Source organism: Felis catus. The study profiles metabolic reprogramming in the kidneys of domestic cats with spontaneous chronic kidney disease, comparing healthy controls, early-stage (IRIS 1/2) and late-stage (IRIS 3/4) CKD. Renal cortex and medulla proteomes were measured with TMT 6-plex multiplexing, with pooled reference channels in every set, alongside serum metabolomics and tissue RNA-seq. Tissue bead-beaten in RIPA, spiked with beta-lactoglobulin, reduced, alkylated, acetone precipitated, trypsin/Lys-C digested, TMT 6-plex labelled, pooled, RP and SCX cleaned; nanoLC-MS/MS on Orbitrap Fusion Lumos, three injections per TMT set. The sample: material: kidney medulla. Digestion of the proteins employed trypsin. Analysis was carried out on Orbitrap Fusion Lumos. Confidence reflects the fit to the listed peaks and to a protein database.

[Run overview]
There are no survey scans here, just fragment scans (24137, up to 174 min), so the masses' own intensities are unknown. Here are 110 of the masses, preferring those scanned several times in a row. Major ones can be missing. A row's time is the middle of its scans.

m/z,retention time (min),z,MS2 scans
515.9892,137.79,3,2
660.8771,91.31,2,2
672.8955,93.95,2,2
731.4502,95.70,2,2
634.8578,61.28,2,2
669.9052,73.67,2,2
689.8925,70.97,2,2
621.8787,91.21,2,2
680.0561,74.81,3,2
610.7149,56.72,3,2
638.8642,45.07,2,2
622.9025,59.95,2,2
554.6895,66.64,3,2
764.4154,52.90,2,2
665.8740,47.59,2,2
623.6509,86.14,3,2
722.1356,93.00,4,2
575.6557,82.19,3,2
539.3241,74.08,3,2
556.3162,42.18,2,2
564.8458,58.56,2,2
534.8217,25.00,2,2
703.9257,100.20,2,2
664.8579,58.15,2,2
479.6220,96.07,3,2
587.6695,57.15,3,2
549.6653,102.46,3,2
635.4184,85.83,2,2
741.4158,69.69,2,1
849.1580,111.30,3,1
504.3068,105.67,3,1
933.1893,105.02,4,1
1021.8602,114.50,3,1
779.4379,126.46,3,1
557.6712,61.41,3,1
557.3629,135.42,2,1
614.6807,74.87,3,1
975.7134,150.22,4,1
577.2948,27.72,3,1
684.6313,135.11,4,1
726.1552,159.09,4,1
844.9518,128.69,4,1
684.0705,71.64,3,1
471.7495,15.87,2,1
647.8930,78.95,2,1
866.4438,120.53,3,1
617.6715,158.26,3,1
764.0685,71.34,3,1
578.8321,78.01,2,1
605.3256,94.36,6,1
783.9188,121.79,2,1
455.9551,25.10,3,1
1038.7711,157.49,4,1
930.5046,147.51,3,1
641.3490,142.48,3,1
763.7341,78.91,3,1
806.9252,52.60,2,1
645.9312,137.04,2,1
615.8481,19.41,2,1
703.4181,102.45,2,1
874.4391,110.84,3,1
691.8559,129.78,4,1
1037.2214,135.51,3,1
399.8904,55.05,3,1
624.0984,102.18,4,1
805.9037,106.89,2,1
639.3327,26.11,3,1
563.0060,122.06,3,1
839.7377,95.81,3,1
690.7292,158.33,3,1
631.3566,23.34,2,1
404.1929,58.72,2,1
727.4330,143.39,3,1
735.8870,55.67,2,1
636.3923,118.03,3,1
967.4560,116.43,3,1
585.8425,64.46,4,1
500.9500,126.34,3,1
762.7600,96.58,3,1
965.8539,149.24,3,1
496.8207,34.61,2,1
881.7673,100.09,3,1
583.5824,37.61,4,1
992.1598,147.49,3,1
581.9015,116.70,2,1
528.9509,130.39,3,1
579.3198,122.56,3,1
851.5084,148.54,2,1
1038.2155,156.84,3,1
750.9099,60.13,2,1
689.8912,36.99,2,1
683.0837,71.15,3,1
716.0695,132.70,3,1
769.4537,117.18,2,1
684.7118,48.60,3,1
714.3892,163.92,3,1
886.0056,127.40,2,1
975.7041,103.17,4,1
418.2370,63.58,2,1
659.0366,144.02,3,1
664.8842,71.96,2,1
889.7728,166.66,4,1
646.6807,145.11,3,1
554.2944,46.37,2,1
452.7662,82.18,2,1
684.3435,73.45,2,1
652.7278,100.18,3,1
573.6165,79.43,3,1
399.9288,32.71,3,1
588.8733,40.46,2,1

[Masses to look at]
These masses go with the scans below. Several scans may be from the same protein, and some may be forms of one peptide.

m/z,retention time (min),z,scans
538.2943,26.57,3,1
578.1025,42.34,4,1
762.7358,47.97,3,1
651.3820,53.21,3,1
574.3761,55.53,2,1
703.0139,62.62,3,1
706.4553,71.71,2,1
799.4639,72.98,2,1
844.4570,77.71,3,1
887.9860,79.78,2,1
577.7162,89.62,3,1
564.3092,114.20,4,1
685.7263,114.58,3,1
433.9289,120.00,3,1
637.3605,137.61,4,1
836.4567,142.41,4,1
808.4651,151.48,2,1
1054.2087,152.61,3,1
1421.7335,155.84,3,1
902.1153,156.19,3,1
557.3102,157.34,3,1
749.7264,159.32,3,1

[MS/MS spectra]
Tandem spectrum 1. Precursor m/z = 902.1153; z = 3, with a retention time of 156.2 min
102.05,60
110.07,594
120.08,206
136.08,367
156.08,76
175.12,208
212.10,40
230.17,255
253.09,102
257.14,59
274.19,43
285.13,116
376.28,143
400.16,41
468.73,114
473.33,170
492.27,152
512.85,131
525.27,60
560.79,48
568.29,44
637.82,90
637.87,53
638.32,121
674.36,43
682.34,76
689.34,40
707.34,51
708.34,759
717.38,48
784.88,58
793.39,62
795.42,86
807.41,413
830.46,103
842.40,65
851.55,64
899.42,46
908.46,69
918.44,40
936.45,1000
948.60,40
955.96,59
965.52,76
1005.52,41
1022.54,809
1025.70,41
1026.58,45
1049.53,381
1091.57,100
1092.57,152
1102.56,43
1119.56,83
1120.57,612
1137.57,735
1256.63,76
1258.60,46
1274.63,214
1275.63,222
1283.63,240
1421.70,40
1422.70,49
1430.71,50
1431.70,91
Fragment ions:
m/z 102.05: imm E
m/z 110.07: imm H
m/z 120.08: imm F
m/z 136.08: imm Y
m/z 175.12: y1
m/z 230.17: tag ion
m/z 253.09: int(HN(deam))
m/z 257.14: int(FH-CO)
m/z 274.19: y2
m/z 285.13: int(FH)
m/z 400.16: int(FHN(deam))
m/z 492.27: b2
m/z 568.29: y4
m/z 637.82: y11++
m/z 638.32: y11++ iso1
m/z 682.34: y5
m/z 708.34: b4
m/z 795.42: y6
m/z 807.41: b5
m/z 908.46: a6
m/z 918.44: b6-H2O
m/z 936.45: b6
m/z 965.52: y8
m/z 1005.52: y9-NH3
m/z 1022.54: y9
m/z 1049.53: b7
m/z 1102.56: b8-H2O
m/z 1120.57: b8
m/z 1137.57: y10
m/z 1274.63: y11
m/z 1275.63: y11 iso1
m/z 1283.63: b9
m/z 1421.70: y12
m/z 1422.70: y12 iso1
m/z 1430.71: b10
Call: (tmt)-FDTDVELAYFHN(deam)GGILNYMVR
Confidence: very high, 99%

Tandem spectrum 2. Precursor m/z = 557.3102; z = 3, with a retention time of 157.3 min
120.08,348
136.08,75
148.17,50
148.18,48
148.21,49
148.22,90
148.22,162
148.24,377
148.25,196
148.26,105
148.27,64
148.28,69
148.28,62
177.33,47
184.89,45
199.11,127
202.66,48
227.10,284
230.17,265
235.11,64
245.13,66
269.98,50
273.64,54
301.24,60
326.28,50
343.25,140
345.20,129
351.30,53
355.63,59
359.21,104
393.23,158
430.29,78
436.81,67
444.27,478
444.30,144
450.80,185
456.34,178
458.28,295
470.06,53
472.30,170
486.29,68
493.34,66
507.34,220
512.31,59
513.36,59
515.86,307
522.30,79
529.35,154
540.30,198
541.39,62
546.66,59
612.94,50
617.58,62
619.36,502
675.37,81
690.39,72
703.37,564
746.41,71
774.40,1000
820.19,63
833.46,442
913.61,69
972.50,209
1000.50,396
Fragment ions:
m/z 120.08: imm F
m/z 230.17: tag ion
m/z 245.13: y2-NH3
m/z 359.21: b1
m/z 444.30: a2
m/z 472.30: b2
m/z 522.30: y4
m/z 619.36: b3
m/z 690.39: y6
m/z 833.46: b5
Call: (tmt)-EIFVDFAPFLSR
Confidence: very high, 99%

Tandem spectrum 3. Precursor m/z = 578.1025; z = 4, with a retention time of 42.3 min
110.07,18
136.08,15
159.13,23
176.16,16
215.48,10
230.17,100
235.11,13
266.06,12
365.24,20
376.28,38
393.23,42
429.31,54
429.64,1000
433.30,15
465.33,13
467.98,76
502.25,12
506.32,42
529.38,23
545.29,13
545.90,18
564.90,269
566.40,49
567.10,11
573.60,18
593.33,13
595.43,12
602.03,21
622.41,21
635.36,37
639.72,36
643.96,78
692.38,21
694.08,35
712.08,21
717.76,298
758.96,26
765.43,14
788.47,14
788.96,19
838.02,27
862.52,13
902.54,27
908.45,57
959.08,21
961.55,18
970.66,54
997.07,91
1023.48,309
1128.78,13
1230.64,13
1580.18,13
Fragment ions:
m/z 136.08: imm Y
m/z 230.17: tag ion
m/z 365.24: a1
m/z 376.28: y1
m/z 393.23: b1
m/z 429.64: y5+++
m/z 467.98: y6+++
m/z 506.32: b2
m/z 545.90: y3++
m/z 573.60: prec-H2O++++
m/z 595.43: y4++
m/z 602.03: y10+++
m/z 635.36: b3
m/z 639.72: y11+++
m/z 643.96: y5++
m/z 692.38: b4
m/z 838.02: y9++
m/z 902.54: y10++
m/z 908.45: b6
m/z 959.08: y11++
m/z 1023.48: b7
Call: (tmt)-YLEGTDDPVK(tmt)K(tmt)K(tmt)
Confidence: very high, 99%

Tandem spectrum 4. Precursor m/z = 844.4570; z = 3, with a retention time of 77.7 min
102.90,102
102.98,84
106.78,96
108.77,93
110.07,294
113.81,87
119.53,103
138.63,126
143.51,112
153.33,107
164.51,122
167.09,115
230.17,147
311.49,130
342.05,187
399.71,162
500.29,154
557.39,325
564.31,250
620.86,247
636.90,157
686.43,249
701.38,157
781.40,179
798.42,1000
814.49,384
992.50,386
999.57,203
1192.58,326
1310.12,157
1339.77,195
Fragment ions:
m/z 110.07: imm H
m/z 230.17: tag ion
m/z 399.71: y9++
m/z 557.39: b3
m/z 686.43: b4
m/z 781.40: y9-NH3
m/z 798.42: y9
m/z 814.49: b5
m/z 992.50: y11
m/z 999.57: b7
m/z 1192.58: y13
m/z 1339.77: b10
Call: (tmt)-LTLEQGQQLVAEGHPGAGQAAAR
Confidence: high, 90%

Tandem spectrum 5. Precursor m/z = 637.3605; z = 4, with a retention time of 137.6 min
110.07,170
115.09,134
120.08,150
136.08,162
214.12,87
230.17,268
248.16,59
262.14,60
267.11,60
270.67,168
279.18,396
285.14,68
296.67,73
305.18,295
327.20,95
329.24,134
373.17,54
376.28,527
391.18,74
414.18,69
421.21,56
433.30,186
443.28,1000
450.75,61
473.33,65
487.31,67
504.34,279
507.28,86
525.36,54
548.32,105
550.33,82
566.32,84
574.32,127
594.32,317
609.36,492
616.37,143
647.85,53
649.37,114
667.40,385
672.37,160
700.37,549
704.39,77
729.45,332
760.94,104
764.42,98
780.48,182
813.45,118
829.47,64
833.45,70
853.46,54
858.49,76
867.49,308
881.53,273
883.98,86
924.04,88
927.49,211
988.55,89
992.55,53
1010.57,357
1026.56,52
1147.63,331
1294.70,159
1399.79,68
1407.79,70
Fragment ions:
m/z 110.07: imm H
m/z 120.08: imm F
m/z 136.08: imm Y
m/z 214.12: int(GGV)
m/z 230.17: tag ion
m/z 267.11: int(HE)
m/z 285.14: int(FH)
m/z 327.20: int(IGGV)
m/z 329.24: b1
m/z 376.28: y1
m/z 414.18: int(FHE)
m/z 443.28: b2
m/z 487.31: y2-NH3
m/z 504.34: y2
m/z 574.32: y7++
m/z 647.85: y8++
m/z 667.40: y3
m/z 672.37: a4
m/z 700.37: b4
m/z 704.39: y9++
m/z 760.94: y10++
m/z 780.48: y4
m/z 813.45: b5
m/z 833.45: b13++
m/z 858.49: y13-H2O++
m/z 867.49: y13++
m/z 881.53: y5
m/z 883.98: b14++
m/z 924.04: y14++
m/z 927.49: b7
m/z 992.55: y6-H2O
m/z 1010.57: y6
m/z 1026.56: b8
m/z 1147.63: y7
m/z 1294.70: y8
m/z 1399.79: b11
m/z 1407.79: y9
Call: (tmt)-VNPC(cam)IGGVILFHETLYQK(tmt)
Confidence: very high, 99%

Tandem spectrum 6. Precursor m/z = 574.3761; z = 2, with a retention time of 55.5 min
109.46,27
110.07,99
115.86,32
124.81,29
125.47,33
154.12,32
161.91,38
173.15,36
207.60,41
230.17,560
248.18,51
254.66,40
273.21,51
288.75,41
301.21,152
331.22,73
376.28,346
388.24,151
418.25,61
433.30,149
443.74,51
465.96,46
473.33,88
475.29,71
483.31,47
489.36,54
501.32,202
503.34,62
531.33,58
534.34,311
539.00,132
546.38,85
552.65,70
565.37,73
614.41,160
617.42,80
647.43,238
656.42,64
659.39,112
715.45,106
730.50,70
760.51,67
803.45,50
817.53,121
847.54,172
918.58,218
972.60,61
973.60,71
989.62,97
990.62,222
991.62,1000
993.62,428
Fragment ions:
m/z 230.17: tag ion
m/z 273.21: a1
m/z 301.21: b1
m/z 376.28: y1
m/z 388.24: b2
m/z 433.30: y2
m/z 473.33: a3
m/z 483.31: b3-H2O
m/z 501.32: b3
m/z 534.34: y3
m/z 565.37: prec-H2O++
m/z 614.41: b4
m/z 647.43: y4
m/z 715.45: b5
m/z 760.51: y5
m/z 847.54: y6
Call: (tmt)-ASILTGK(tmt)
Confidence: very high, 99%

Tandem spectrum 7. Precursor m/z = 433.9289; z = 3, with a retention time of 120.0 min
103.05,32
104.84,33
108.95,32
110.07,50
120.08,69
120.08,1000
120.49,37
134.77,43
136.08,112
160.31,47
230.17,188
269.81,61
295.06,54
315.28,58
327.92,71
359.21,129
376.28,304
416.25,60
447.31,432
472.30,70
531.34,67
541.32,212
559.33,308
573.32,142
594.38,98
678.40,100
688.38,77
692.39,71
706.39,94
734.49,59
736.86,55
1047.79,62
Fragment ions:
m/z 120.08: imm F
m/z 230.17: tag ion
m/z 359.21: b1
m/z 376.28: y1
m/z 447.31: y2
m/z 472.30: b2
m/z 531.34: a3
m/z 541.32: b3-H2O
m/z 559.33: b3
m/z 594.38: y3
m/z 678.40: a4
m/z 688.38: b4-H2O
m/z 706.39: b4
Call: (tmt)-ELSFFAK(tmt)
Confidence: very high, 99%

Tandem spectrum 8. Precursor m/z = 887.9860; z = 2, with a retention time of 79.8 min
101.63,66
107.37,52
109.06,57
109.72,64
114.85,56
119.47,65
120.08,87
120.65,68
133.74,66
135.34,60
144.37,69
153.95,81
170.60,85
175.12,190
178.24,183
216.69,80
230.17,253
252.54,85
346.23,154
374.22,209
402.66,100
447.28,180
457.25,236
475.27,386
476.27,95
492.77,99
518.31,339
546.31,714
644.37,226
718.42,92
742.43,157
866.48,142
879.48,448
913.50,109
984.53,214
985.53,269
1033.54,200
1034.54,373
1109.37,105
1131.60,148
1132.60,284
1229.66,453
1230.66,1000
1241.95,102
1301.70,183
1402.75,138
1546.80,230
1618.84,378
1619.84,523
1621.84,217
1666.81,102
Fragment ions:
m/z 120.08: imm F
m/z 175.12: y1
m/z 230.17: tag ion
m/z 346.23: a2
m/z 374.22: b2
m/z 447.28: a3
m/z 475.27: b3
m/z 518.31: a4
m/z 546.31: b4
m/z 644.37: y6
m/z 742.43: b6
m/z 879.48: prec-NH3++
m/z 913.50: b9
m/z 984.53: b10
m/z 1033.54: y11
m/z 1131.60: b11
m/z 1132.60: y12
m/z 1229.66: y13
Call: (tmt)-GSTAPVGGGAFPAISTR
Confidence: very high, 99%

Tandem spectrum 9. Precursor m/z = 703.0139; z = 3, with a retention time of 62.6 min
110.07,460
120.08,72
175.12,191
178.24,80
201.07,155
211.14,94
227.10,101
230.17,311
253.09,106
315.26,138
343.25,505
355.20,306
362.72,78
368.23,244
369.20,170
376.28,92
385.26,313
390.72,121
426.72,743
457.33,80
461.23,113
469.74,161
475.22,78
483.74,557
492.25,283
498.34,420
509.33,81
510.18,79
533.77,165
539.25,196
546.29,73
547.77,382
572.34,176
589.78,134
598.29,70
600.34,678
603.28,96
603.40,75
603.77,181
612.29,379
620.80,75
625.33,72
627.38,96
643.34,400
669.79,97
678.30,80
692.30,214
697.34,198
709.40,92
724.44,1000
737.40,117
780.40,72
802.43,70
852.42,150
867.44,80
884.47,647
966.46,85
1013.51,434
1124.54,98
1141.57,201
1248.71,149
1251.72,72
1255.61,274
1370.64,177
Fragment ions:
m/z 110.07: imm H
m/z 175.12: y1
m/z 211.14: int(LP)
m/z 227.10: int(PE)
m/z 230.17: tag ion
m/z 253.09: int(HD)
m/z 315.26: a1
m/z 343.25: b1
m/z 362.72: y6++
m/z 368.23: y3-NH3
m/z 369.20: b4++
m/z 385.26: y3
m/z 426.72: b5++
m/z 475.22: b6-NH3++
m/z 483.74: b6++
m/z 498.34: y4
m/z 510.18: int(PC(cam)HD)
m/z 539.25: b7-NH3++
m/z 547.77: b7++
m/z 572.34: a3
m/z 600.34: b3
m/z 603.28: b8-H2O++
m/z 603.77: b8-NH3++
m/z 612.29: b8++
m/z 627.38: y5
m/z 692.30: b9++
m/z 697.34: prec-NH3+++
m/z 709.40: a4
m/z 724.44: y6
m/z 737.40: b4
m/z 852.42: b5
m/z 867.44: y7-NH3
m/z 884.47: y7
m/z 966.46: b6
m/z 1013.51: y8
m/z 1124.54: y9-NH3
m/z 1141.57: y9
m/z 1255.61: y10
m/z 1370.64: y11
Call: (tmt)-LPC(cam)HDNQEC(cam)PELPLR
Confidence: very high, 99%

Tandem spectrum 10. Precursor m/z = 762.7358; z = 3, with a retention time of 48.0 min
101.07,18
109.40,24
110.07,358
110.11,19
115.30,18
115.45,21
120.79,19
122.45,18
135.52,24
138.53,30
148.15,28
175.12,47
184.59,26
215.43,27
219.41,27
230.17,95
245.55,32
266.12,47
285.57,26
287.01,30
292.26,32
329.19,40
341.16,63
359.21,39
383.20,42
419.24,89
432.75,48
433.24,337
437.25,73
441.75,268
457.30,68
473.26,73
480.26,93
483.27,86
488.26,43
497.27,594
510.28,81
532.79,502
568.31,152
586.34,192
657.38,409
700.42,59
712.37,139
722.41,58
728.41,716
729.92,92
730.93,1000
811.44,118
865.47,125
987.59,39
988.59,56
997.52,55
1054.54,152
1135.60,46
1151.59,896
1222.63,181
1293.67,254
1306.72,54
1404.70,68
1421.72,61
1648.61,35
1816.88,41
Fragment ions:
m/z 101.07: imm Q
m/z 110.07: imm H
m/z 175.12: y1
m/z 230.17: tag ion
m/z 266.12: int(HQ)
m/z 341.16: int(PGW)
m/z 383.20: y4-NH3
m/z 433.24: b7++
m/z 457.30: b3
m/z 480.26: y5-NH3
m/z 488.26: b8-H2O++
m/z 497.27: b8++
m/z 532.79: b9++
m/z 568.31: b10++
m/z 586.34: b4
m/z 657.38: b5
m/z 700.42: a6
m/z 712.37: y7
m/z 728.41: b6
m/z 811.44: y8
m/z 865.47: b7
m/z 997.52: y9
m/z 1054.54: y10
m/z 1135.60: b10
m/z 1151.59: y11
m/z 1222.63: y12
m/z 1293.67: y13
m/z 1404.70: y14-NH3
m/z 1421.72: y14
Call: (tmt)-GAVEAAHQAAPGWVSQPPGAR
Confidence: very high, 99%

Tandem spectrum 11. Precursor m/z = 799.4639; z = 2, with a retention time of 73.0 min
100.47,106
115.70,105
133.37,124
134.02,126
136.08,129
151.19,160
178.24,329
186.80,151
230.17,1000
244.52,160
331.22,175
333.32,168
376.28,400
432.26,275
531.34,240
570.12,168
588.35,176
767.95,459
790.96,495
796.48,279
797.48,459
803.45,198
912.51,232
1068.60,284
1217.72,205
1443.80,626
Fragment ions:
m/z 136.08: imm Y
m/z 230.17: tag ion
m/z 331.22: b1
m/z 376.28: y1
m/z 432.26: b2
m/z 531.34: b3
m/z 588.35: b4
m/z 796.48: y5
Call: (tmt)-TTVGVDGSLYK(tmt)
Confidence: very high, 99%

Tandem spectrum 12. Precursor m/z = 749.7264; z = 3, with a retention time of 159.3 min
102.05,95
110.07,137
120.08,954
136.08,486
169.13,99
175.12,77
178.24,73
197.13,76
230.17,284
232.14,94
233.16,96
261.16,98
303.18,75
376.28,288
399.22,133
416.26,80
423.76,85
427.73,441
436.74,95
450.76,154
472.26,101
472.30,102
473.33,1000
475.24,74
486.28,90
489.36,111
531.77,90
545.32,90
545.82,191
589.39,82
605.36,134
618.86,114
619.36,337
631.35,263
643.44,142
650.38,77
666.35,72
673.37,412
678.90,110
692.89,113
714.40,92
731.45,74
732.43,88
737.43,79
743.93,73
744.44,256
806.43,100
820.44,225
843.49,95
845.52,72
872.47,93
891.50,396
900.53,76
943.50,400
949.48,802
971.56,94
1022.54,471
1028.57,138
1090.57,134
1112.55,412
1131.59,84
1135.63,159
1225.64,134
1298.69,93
Fragment ions:
m/z 102.05: imm E
m/z 120.08: imm F
m/z 136.08: imm Y
m/z 175.12: y1
m/z 230.17: tag ion
m/z 232.14: y2
m/z 233.16: int(FL-CO)
m/z 261.16: int(FL)
m/z 303.18: y3
m/z 416.26: y4
m/z 472.30: b2
m/z 631.35: y6
m/z 673.37: b4
m/z 744.44: y7
m/z 820.44: b5
m/z 891.50: y8
m/z 949.48: b6
m/z 1022.54: y9
m/z 1112.55: b7
m/z 1135.63: y10
m/z 1225.64: b8
m/z 1298.69: y11
Call: (tmt)-EISNFEYLMFLNTIAGR
Confidence: very high, 99%

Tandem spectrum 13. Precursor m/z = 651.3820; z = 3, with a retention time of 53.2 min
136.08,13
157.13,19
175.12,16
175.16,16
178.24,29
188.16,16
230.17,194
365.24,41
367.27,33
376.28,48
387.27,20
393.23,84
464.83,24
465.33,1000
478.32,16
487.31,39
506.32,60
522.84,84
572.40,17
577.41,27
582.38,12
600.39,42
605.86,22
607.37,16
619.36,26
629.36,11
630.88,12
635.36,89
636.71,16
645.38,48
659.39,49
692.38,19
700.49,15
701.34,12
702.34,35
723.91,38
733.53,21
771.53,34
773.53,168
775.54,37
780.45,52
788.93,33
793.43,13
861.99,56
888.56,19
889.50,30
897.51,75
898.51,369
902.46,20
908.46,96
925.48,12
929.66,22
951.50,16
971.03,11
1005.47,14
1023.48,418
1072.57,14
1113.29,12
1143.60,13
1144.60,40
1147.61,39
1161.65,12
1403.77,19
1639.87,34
Relative to scan 3, this peptide measures about 357.26 Da lighter. Recurring here: scan 3's b1, b2, b3, b4, b6, b7 and y1. Moved by the same mass, divided by the ion's charge: scan 3's y3++ to 367.27 (y2++ here), y5++ to 465.33 (y4++ here), y9++ to 659.39 (y8++ here), y10++ to 723.91 (y9++ here), y11++ to 780.45 (y10++ here).
Fragment ions:
m/z 136.08: imm Y
m/z 230.17: tag ion
m/z 365.24: a1
m/z 367.27: y2++
m/z 376.28: y1
m/z 393.23: b1
m/z 465.33: y4++
m/z 478.32: a2
m/z 506.32: b2
m/z 522.84: y5++
m/z 607.37: a3
m/z 630.88: y7++
m/z 635.36: b3
m/z 645.38: prec-H2O+++
m/z 659.39: y8++
m/z 692.38: b4
m/z 723.91: y9++
m/z 733.53: y2
m/z 780.45: y10++
m/z 788.93: b10++
m/z 793.43: b5
m/z 908.46: b6
m/z 929.66: y4
m/z 1005.47: b7-H2O
m/z 1023.48: b7
Call: (tmt)-YLEGTDDPVK(tmt)K(tmt)
Confidence: very high, 99%

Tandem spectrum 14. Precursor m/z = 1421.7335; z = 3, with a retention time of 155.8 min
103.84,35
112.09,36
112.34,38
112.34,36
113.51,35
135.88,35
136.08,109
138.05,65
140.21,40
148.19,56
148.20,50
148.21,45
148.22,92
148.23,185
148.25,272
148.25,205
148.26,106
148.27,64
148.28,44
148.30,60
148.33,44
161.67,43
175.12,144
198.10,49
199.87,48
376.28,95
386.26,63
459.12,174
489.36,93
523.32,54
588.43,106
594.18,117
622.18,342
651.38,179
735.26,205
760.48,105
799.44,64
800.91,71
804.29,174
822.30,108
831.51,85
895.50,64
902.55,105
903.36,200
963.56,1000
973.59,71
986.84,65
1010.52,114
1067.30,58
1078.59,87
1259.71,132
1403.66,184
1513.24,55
Fragment ions:
m/z 136.08: imm Y
m/z 376.28: y1
m/z 386.26: b2
m/z 489.36: y2
m/z 523.32: b3
m/z 588.43: y3
m/z 651.38: b4
m/z 760.48: y5
m/z 831.51: y6
m/z 895.50: b6
m/z 902.55: y7
m/z 973.59: y8
m/z 1010.52: b7
m/z 1259.71: y11
Call: (tmt)-GVHQPFDVSAFNASYSDSGLFGIYTISQAAAAGDVIK(tmt) via the M+1 peak
Confidence: high, 90%

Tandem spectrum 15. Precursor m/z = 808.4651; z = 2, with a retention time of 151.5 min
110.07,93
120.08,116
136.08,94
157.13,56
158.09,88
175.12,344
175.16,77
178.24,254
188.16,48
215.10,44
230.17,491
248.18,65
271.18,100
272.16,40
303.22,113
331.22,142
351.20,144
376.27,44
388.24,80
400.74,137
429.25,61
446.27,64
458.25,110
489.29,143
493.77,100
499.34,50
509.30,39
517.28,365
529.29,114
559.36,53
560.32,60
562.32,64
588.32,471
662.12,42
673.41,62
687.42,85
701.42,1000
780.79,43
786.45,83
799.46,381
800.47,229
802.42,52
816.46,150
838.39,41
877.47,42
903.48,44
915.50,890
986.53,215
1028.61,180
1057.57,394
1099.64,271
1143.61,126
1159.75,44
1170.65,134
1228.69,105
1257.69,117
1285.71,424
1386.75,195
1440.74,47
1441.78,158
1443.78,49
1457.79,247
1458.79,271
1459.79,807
Fragment ions:
m/z 158.09: y1-NH3
m/z 175.12: y1
m/z 215.10: int(VD)
m/z 230.17: tag ion
m/z 271.18: y2-NH3
m/z 272.16: int(ALS)
m/z 303.22: a1
m/z 331.22: b1
m/z 388.24: b2
m/z 429.25: y4-NH3
m/z 446.27: y4
m/z 489.29: a3
m/z 517.28: b3
m/z 559.36: y5
m/z 560.32: a4
m/z 588.32: b4
m/z 701.42: y7
m/z 799.46: prec-H2O++
m/z 800.47: b6
m/z 816.46: y8
m/z 915.50: b7
m/z 986.53: b8
m/z 1028.61: y10
m/z 1057.57: b9
m/z 1099.64: y11
m/z 1170.65: b10
m/z 1228.69: y12
m/z 1257.69: b11
m/z 1285.71: y13
Call: (tmt)-TGEAIVDAALSALR
Confidence: very high, 99%

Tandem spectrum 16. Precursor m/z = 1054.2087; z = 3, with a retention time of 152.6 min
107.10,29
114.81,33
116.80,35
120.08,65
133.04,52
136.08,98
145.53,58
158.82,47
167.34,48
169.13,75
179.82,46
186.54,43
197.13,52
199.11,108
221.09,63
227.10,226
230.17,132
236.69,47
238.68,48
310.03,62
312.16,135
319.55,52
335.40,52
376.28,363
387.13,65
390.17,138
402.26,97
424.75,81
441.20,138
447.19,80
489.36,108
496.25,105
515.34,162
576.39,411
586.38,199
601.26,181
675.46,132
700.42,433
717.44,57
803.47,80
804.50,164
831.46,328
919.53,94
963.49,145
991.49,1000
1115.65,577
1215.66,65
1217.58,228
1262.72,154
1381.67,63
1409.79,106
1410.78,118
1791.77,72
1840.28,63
Fragment ions:
m/z 120.08: imm F
m/z 133.04: imm C(cam)
m/z 136.08: imm Y
m/z 169.13: int(PV-CO)
m/z 197.13: int(PV)
m/z 199.11: int(PE-CO)
m/z 221.09: int(YG)
m/z 227.10: int(PE)
m/z 230.17: tag ion
m/z 312.16: int(PVD)
m/z 376.28: y1
m/z 387.13: int(C(cam)PE)
m/z 390.17: int(PEY)
m/z 402.26: b2
m/z 441.20: int(PVDE)
m/z 447.19: int(PEYG)
m/z 489.36: y2
m/z 515.34: b3
m/z 576.39: y3
m/z 586.38: b4
m/z 675.46: y4
m/z 700.42: b5
m/z 803.47: a6
m/z 804.50: y5
m/z 831.46: b6
m/z 919.53: y6
m/z 963.49: a7
m/z 991.49: b7
m/z 1115.65: y8
m/z 1217.58: b9
m/z 1262.72: y9
m/z 1409.79: y10
Call: (tmt)-ATIANMC(cam)PEYGATAAFFPVDEVSIK(tmt)
Confidence: very high, 99%

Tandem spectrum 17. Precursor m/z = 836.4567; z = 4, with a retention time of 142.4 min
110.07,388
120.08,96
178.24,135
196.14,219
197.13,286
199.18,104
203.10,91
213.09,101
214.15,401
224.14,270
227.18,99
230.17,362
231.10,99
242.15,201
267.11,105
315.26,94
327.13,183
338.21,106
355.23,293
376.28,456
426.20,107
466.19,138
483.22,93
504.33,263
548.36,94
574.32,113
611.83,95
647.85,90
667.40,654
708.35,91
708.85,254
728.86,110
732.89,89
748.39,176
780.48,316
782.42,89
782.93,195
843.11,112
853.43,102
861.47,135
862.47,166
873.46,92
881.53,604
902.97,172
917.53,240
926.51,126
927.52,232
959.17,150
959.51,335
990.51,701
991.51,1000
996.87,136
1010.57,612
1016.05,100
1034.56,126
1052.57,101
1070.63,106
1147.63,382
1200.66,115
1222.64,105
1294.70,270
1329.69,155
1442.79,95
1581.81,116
Against scan 5, the neutral mass is about 796.38 Da heavier. Shared peaks include that scan's y3, y4, y5, y6, y7, y7++, y8 and y8++.
Fragment ions:
m/z 110.07: imm H
m/z 120.08: imm F
m/z 199.18: int(LL-CO)
m/z 203.10: int(ET-CO)
m/z 213.09: int(ET-H2O)
m/z 214.15: a2
m/z 224.14: b2-H2O
m/z 227.18: int(LL)
m/z 230.17: tag ion
m/z 231.10: int(ET)
m/z 242.15: b2
m/z 267.11: int(HE)
m/z 338.21: b3-NH3
m/z 355.23: b3
m/z 376.28: y1
m/z 504.33: y2
m/z 574.32: y7++
m/z 647.85: y8++
m/z 667.40: y3
m/z 780.48: y4
m/z 853.43: b8-NH3
m/z 881.53: y5
m/z 902.97: b17-H2O++
m/z 959.17: y23+++
m/z 959.51: b18-H2O++
m/z 996.87: y24+++
m/z 1010.57: y6
m/z 1016.05: b19-H2O++
m/z 1034.56: y25+++
m/z 1052.57: y16++
m/z 1147.63: y7
m/z 1222.64: b11-NH3
m/z 1294.70: y8
m/z 1329.69: b24-H2O++
Call: QLLLTADDRVNPC(cam)IGGVILFHETLYQK(tmt)
Confidence: high, 90%

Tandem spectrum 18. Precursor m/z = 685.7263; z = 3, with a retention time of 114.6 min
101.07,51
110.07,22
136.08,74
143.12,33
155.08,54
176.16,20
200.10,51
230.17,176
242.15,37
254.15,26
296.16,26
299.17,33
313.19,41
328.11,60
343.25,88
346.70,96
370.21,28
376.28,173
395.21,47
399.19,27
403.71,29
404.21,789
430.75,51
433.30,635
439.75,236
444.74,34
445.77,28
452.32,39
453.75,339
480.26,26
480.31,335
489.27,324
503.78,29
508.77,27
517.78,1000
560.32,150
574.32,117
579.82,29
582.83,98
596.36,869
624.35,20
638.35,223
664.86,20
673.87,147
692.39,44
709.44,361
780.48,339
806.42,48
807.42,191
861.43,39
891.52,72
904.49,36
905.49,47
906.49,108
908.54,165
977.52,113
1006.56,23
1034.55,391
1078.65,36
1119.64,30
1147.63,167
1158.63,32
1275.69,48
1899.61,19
Fragment ions:
m/z 101.07: imm Q
m/z 110.07: imm H
m/z 136.08: imm Y
m/z 200.10: int(QA)
m/z 230.17: tag ion
m/z 242.15: int(IQ)
m/z 299.17: int(GIQ)
m/z 313.19: int(IQA)
m/z 328.11: int(PDD)
m/z 343.25: b1
m/z 346.70: b4++
m/z 370.21: int(AGIQ)
m/z 376.28: y1
m/z 395.21: b5-H2O++
m/z 404.21: b5++
m/z 433.30: y2
m/z 444.74: b6-H2O++
m/z 452.32: a2
m/z 453.75: b6++
m/z 480.26: b7-H2O++
m/z 480.31: b2
m/z 489.27: b7++
m/z 508.77: b8-H2O++
m/z 517.78: b8++
m/z 574.32: b9++
m/z 596.36: y3
m/z 638.35: b10++
m/z 664.86: b11-H2O++
m/z 673.87: b11++
m/z 692.39: b4
m/z 709.44: y4
m/z 780.48: y5
m/z 807.42: b5
m/z 891.52: y6-NH3
m/z 906.49: b6
m/z 908.54: y6
m/z 977.52: b7
m/z 1006.56: a8
m/z 1034.55: b8
m/z 1078.65: y8
m/z 1119.64: a9
m/z 1147.63: b9
m/z 1275.69: b10
Call: (tmt)-LHPDDVAGIQALYGK(tmt)
Confidence: very high, 99%

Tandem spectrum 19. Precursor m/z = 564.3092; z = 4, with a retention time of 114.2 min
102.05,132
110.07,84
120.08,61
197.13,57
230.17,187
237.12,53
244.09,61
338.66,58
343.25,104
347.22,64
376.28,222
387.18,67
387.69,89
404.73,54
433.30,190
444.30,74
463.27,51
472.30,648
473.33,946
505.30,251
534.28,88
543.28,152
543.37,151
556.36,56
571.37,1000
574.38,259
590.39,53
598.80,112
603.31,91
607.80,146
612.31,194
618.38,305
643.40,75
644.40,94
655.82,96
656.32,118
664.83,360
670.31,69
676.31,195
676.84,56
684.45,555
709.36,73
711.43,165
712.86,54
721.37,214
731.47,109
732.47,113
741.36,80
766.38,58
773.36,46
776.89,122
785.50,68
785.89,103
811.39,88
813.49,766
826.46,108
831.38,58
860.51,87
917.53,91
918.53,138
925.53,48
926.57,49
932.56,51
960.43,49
Fragment ions:
m/z 102.05: imm E
m/z 110.07: imm H
m/z 230.17: tag ion
m/z 244.09: int(NE)
m/z 343.25: b1
m/z 347.22: y4-H2O++
m/z 376.28: y1
m/z 404.73: y5-H2O++
m/z 444.30: a2
m/z 463.27: y6++
m/z 472.30: b2
m/z 473.33: y2
m/z 534.28: y7-H2O++
m/z 543.28: y7++
m/z 543.37: a3
m/z 556.36: y3-H2O
m/z 571.37: b3
m/z 574.38: y3
m/z 598.80: y8-H2O++
m/z 607.80: y8++
m/z 655.82: y9-H2O++
m/z 656.32: y9-NH3++
m/z 664.83: y9++
m/z 684.45: b4
m/z 711.43: y4
m/z 712.86: y10-NH3++
m/z 721.37: y10++
m/z 776.89: y11-H2O++
m/z 785.50: a5
m/z 785.89: y11++
m/z 813.49: b5
m/z 826.46: y5
m/z 925.53: y6
m/z 926.57: b6
Call: (tmt)-LEVLELNEC(cam)VDHTPK(tmt)
Confidence: very high, 99%

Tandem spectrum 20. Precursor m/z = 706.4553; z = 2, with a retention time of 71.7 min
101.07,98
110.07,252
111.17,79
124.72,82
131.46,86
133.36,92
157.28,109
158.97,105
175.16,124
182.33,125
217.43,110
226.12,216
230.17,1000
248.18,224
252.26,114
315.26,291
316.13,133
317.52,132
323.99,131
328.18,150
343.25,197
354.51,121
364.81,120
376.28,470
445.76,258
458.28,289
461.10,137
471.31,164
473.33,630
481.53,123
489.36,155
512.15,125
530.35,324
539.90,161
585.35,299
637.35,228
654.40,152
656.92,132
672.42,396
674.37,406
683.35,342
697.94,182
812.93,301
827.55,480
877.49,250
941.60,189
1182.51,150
Fragment ions:
m/z 101.07: imm Q
m/z 230.17: tag ion
m/z 315.26: a1
m/z 343.25: b1
m/z 376.28: y1
m/z 471.31: b2
m/z 489.36: y2
m/z 585.35: b3
m/z 697.94: prec-NH3++
m/z 827.55: y5
m/z 941.60: y6
Call: (tmt)-IQNPQILK(tmt)
Confidence: very high, 98%

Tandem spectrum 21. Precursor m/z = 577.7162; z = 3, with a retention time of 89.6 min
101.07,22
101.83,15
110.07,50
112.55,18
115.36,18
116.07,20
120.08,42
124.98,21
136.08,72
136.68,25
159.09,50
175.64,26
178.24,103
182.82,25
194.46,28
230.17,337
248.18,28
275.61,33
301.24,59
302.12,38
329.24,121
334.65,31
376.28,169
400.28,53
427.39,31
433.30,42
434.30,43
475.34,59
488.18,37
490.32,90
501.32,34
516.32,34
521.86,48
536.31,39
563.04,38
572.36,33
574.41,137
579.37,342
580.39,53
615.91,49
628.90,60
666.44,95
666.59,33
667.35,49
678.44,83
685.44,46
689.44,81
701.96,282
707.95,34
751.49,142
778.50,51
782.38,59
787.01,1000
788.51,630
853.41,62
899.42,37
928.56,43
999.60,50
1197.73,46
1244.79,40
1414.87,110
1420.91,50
Fragment ions:
m/z 230.17: tag ion
m/z 301.24: a1
m/z 329.24: b1
m/z 376.28: y1
m/z 400.28: b2
m/z 475.34: y2
m/z 501.32: b3
m/z 521.86: b6++
m/z 572.36: b4
m/z 574.41: y3
m/z 579.37: b7++
m/z 580.39: y6++
m/z 615.91: y7++
m/z 628.90: b8++
m/z 666.44: y8++
m/z 678.44: b9++
m/z 685.44: b5
m/z 689.44: y4
m/z 701.96: y9++
Call: (tmt)-VATALK(tmt)DVVK(tmt)
Confidence: very high, 99%

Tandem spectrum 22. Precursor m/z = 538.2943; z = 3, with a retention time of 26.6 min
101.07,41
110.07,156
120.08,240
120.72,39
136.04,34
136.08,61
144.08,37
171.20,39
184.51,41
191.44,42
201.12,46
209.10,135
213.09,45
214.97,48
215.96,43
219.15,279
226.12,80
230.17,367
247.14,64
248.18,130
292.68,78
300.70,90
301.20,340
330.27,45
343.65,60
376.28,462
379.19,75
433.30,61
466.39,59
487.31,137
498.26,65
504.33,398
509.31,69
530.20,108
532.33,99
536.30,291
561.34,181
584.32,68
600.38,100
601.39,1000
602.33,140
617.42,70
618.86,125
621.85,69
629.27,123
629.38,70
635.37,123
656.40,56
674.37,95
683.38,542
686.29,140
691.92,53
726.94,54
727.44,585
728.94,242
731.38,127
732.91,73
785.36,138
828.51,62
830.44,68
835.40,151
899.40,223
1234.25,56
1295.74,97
Fragment ions:
m/z 101.07: imm Q
m/z 110.07: imm H
m/z 209.10: b2
m/z 230.17: tag ion
m/z 292.68: y3-NH3++
m/z 301.20: y3++
m/z 343.65: b7++
m/z 376.28: y1
m/z 487.31: y2-NH3
m/z 504.33: y2
m/z 530.20: b5
m/z 601.39: y3
m/z 629.27: b6
m/z 686.29: b7
m/z 785.36: b8
m/z 828.51: y5
m/z 835.40: b9-CH4SO
m/z 899.40: b9
Call: AHSSM(ox)VGVNLPQK(tmt)
Confidence: very high, 99%

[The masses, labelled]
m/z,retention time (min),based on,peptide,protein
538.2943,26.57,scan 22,AHSSM(ox)VGVNLPQK(tmt),PGK1
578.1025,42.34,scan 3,(tmt)-YLEGTDDPVK(tmt)K(tmt)K(tmt),CES-K1
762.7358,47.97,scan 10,(tmt)-GAVEAAHQAAPGWVSQPPGAR,ALDH16A1
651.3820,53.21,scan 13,(tmt)-YLEGTDDPVK(tmt)K(tmt),CES-K1
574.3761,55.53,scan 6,(tmt)-ASILTGK(tmt),GNS
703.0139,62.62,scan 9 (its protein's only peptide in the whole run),(tmt)-LPC(cam)HDNQEC(cam)PELPLR,FBLN1 (rests on one peptide)
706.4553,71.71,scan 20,(tmt)-IQNPQILK(tmt),LRBA
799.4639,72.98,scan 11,(tmt)-TTVGVDGSLYK(tmt),HK1
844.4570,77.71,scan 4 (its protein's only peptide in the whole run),(tmt)-LTLEQGQQLVAEGHPGAGQAAAR,SPTBN2 (rests on one peptide)
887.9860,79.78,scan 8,(tmt)-GSTAPVGGGAFPAISTR,PDIA6
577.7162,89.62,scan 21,(tmt)-VATALK(tmt)DVVK(tmt),PDIA6
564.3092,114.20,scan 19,(tmt)-LEVLELNEC(cam)VDHTPK(tmt),GSTO1
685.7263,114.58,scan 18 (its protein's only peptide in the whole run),(tmt)-LHPDDVAGIQALYGK(tmt),MMP19 (rests on one peptide)
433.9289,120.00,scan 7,(tmt)-ELSFFAK(tmt),IDH1
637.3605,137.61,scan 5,(tmt)-VNPC(cam)IGGVILFHETLYQK(tmt),ALDOA
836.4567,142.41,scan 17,QLLLTADDRVNPC(cam)IGGVILFHETLYQK(tmt),ALDOA
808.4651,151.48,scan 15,(tmt)-TGEAIVDAALSALR,PDIA6
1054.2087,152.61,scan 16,(tmt)-ATIANMC(cam)PEYGATAAFFPVDEVSIK(tmt),ACO1
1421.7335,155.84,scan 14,(tmt)-GVHQPFDVSAFNASYSDSGLFGIYTISQAAAAGDVIK(tmt) via the M+1 peak,UQCRC2
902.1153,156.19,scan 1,(tmt)-FDTDVELAYFHN(deam)GGILNYMVR,ACO1
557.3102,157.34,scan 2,(tmt)-EIFVDFAPFLSR,LRBA
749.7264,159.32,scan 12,(tmt)-EISNFEYLMFLNTIAGR,LRBA

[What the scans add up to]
- Scans 1 and 16: 2 peptides of Iron-responsive element-binding protein 1 (ACO1, A0ABI7X6T6). These scans cover residues 294-318 and 898-918 of its 922 residues.
- Scans 2, 12 and 20: 3 peptides of LPS responsive beige-like anchor protein (LRBA, A0ABI7YHW0). These scans cover residues 812-819, 1815-1826 and 2222-2238 of its 2871 residues.
- Scans 3 and 13: 2 peptides of Carboxylic ester hydrolase (CES-K1, Q766D7). These scans cover residues 402-413 of its 566 residues.
- Scans 5 and 17: 2 peptides of Fructose-bisphosphate aldolase (ALDOA, A0ABI7ZTN8). These scans cover residues 140-166 of its 443 residues.
- Scans 8, 15 and 21: 3 peptides of Protein disulfide-isomerase A6 (PDIA6, A0ABI7X3W3). These scans cover residues 68-77, 119-132 and 393-409 of its 440 residues.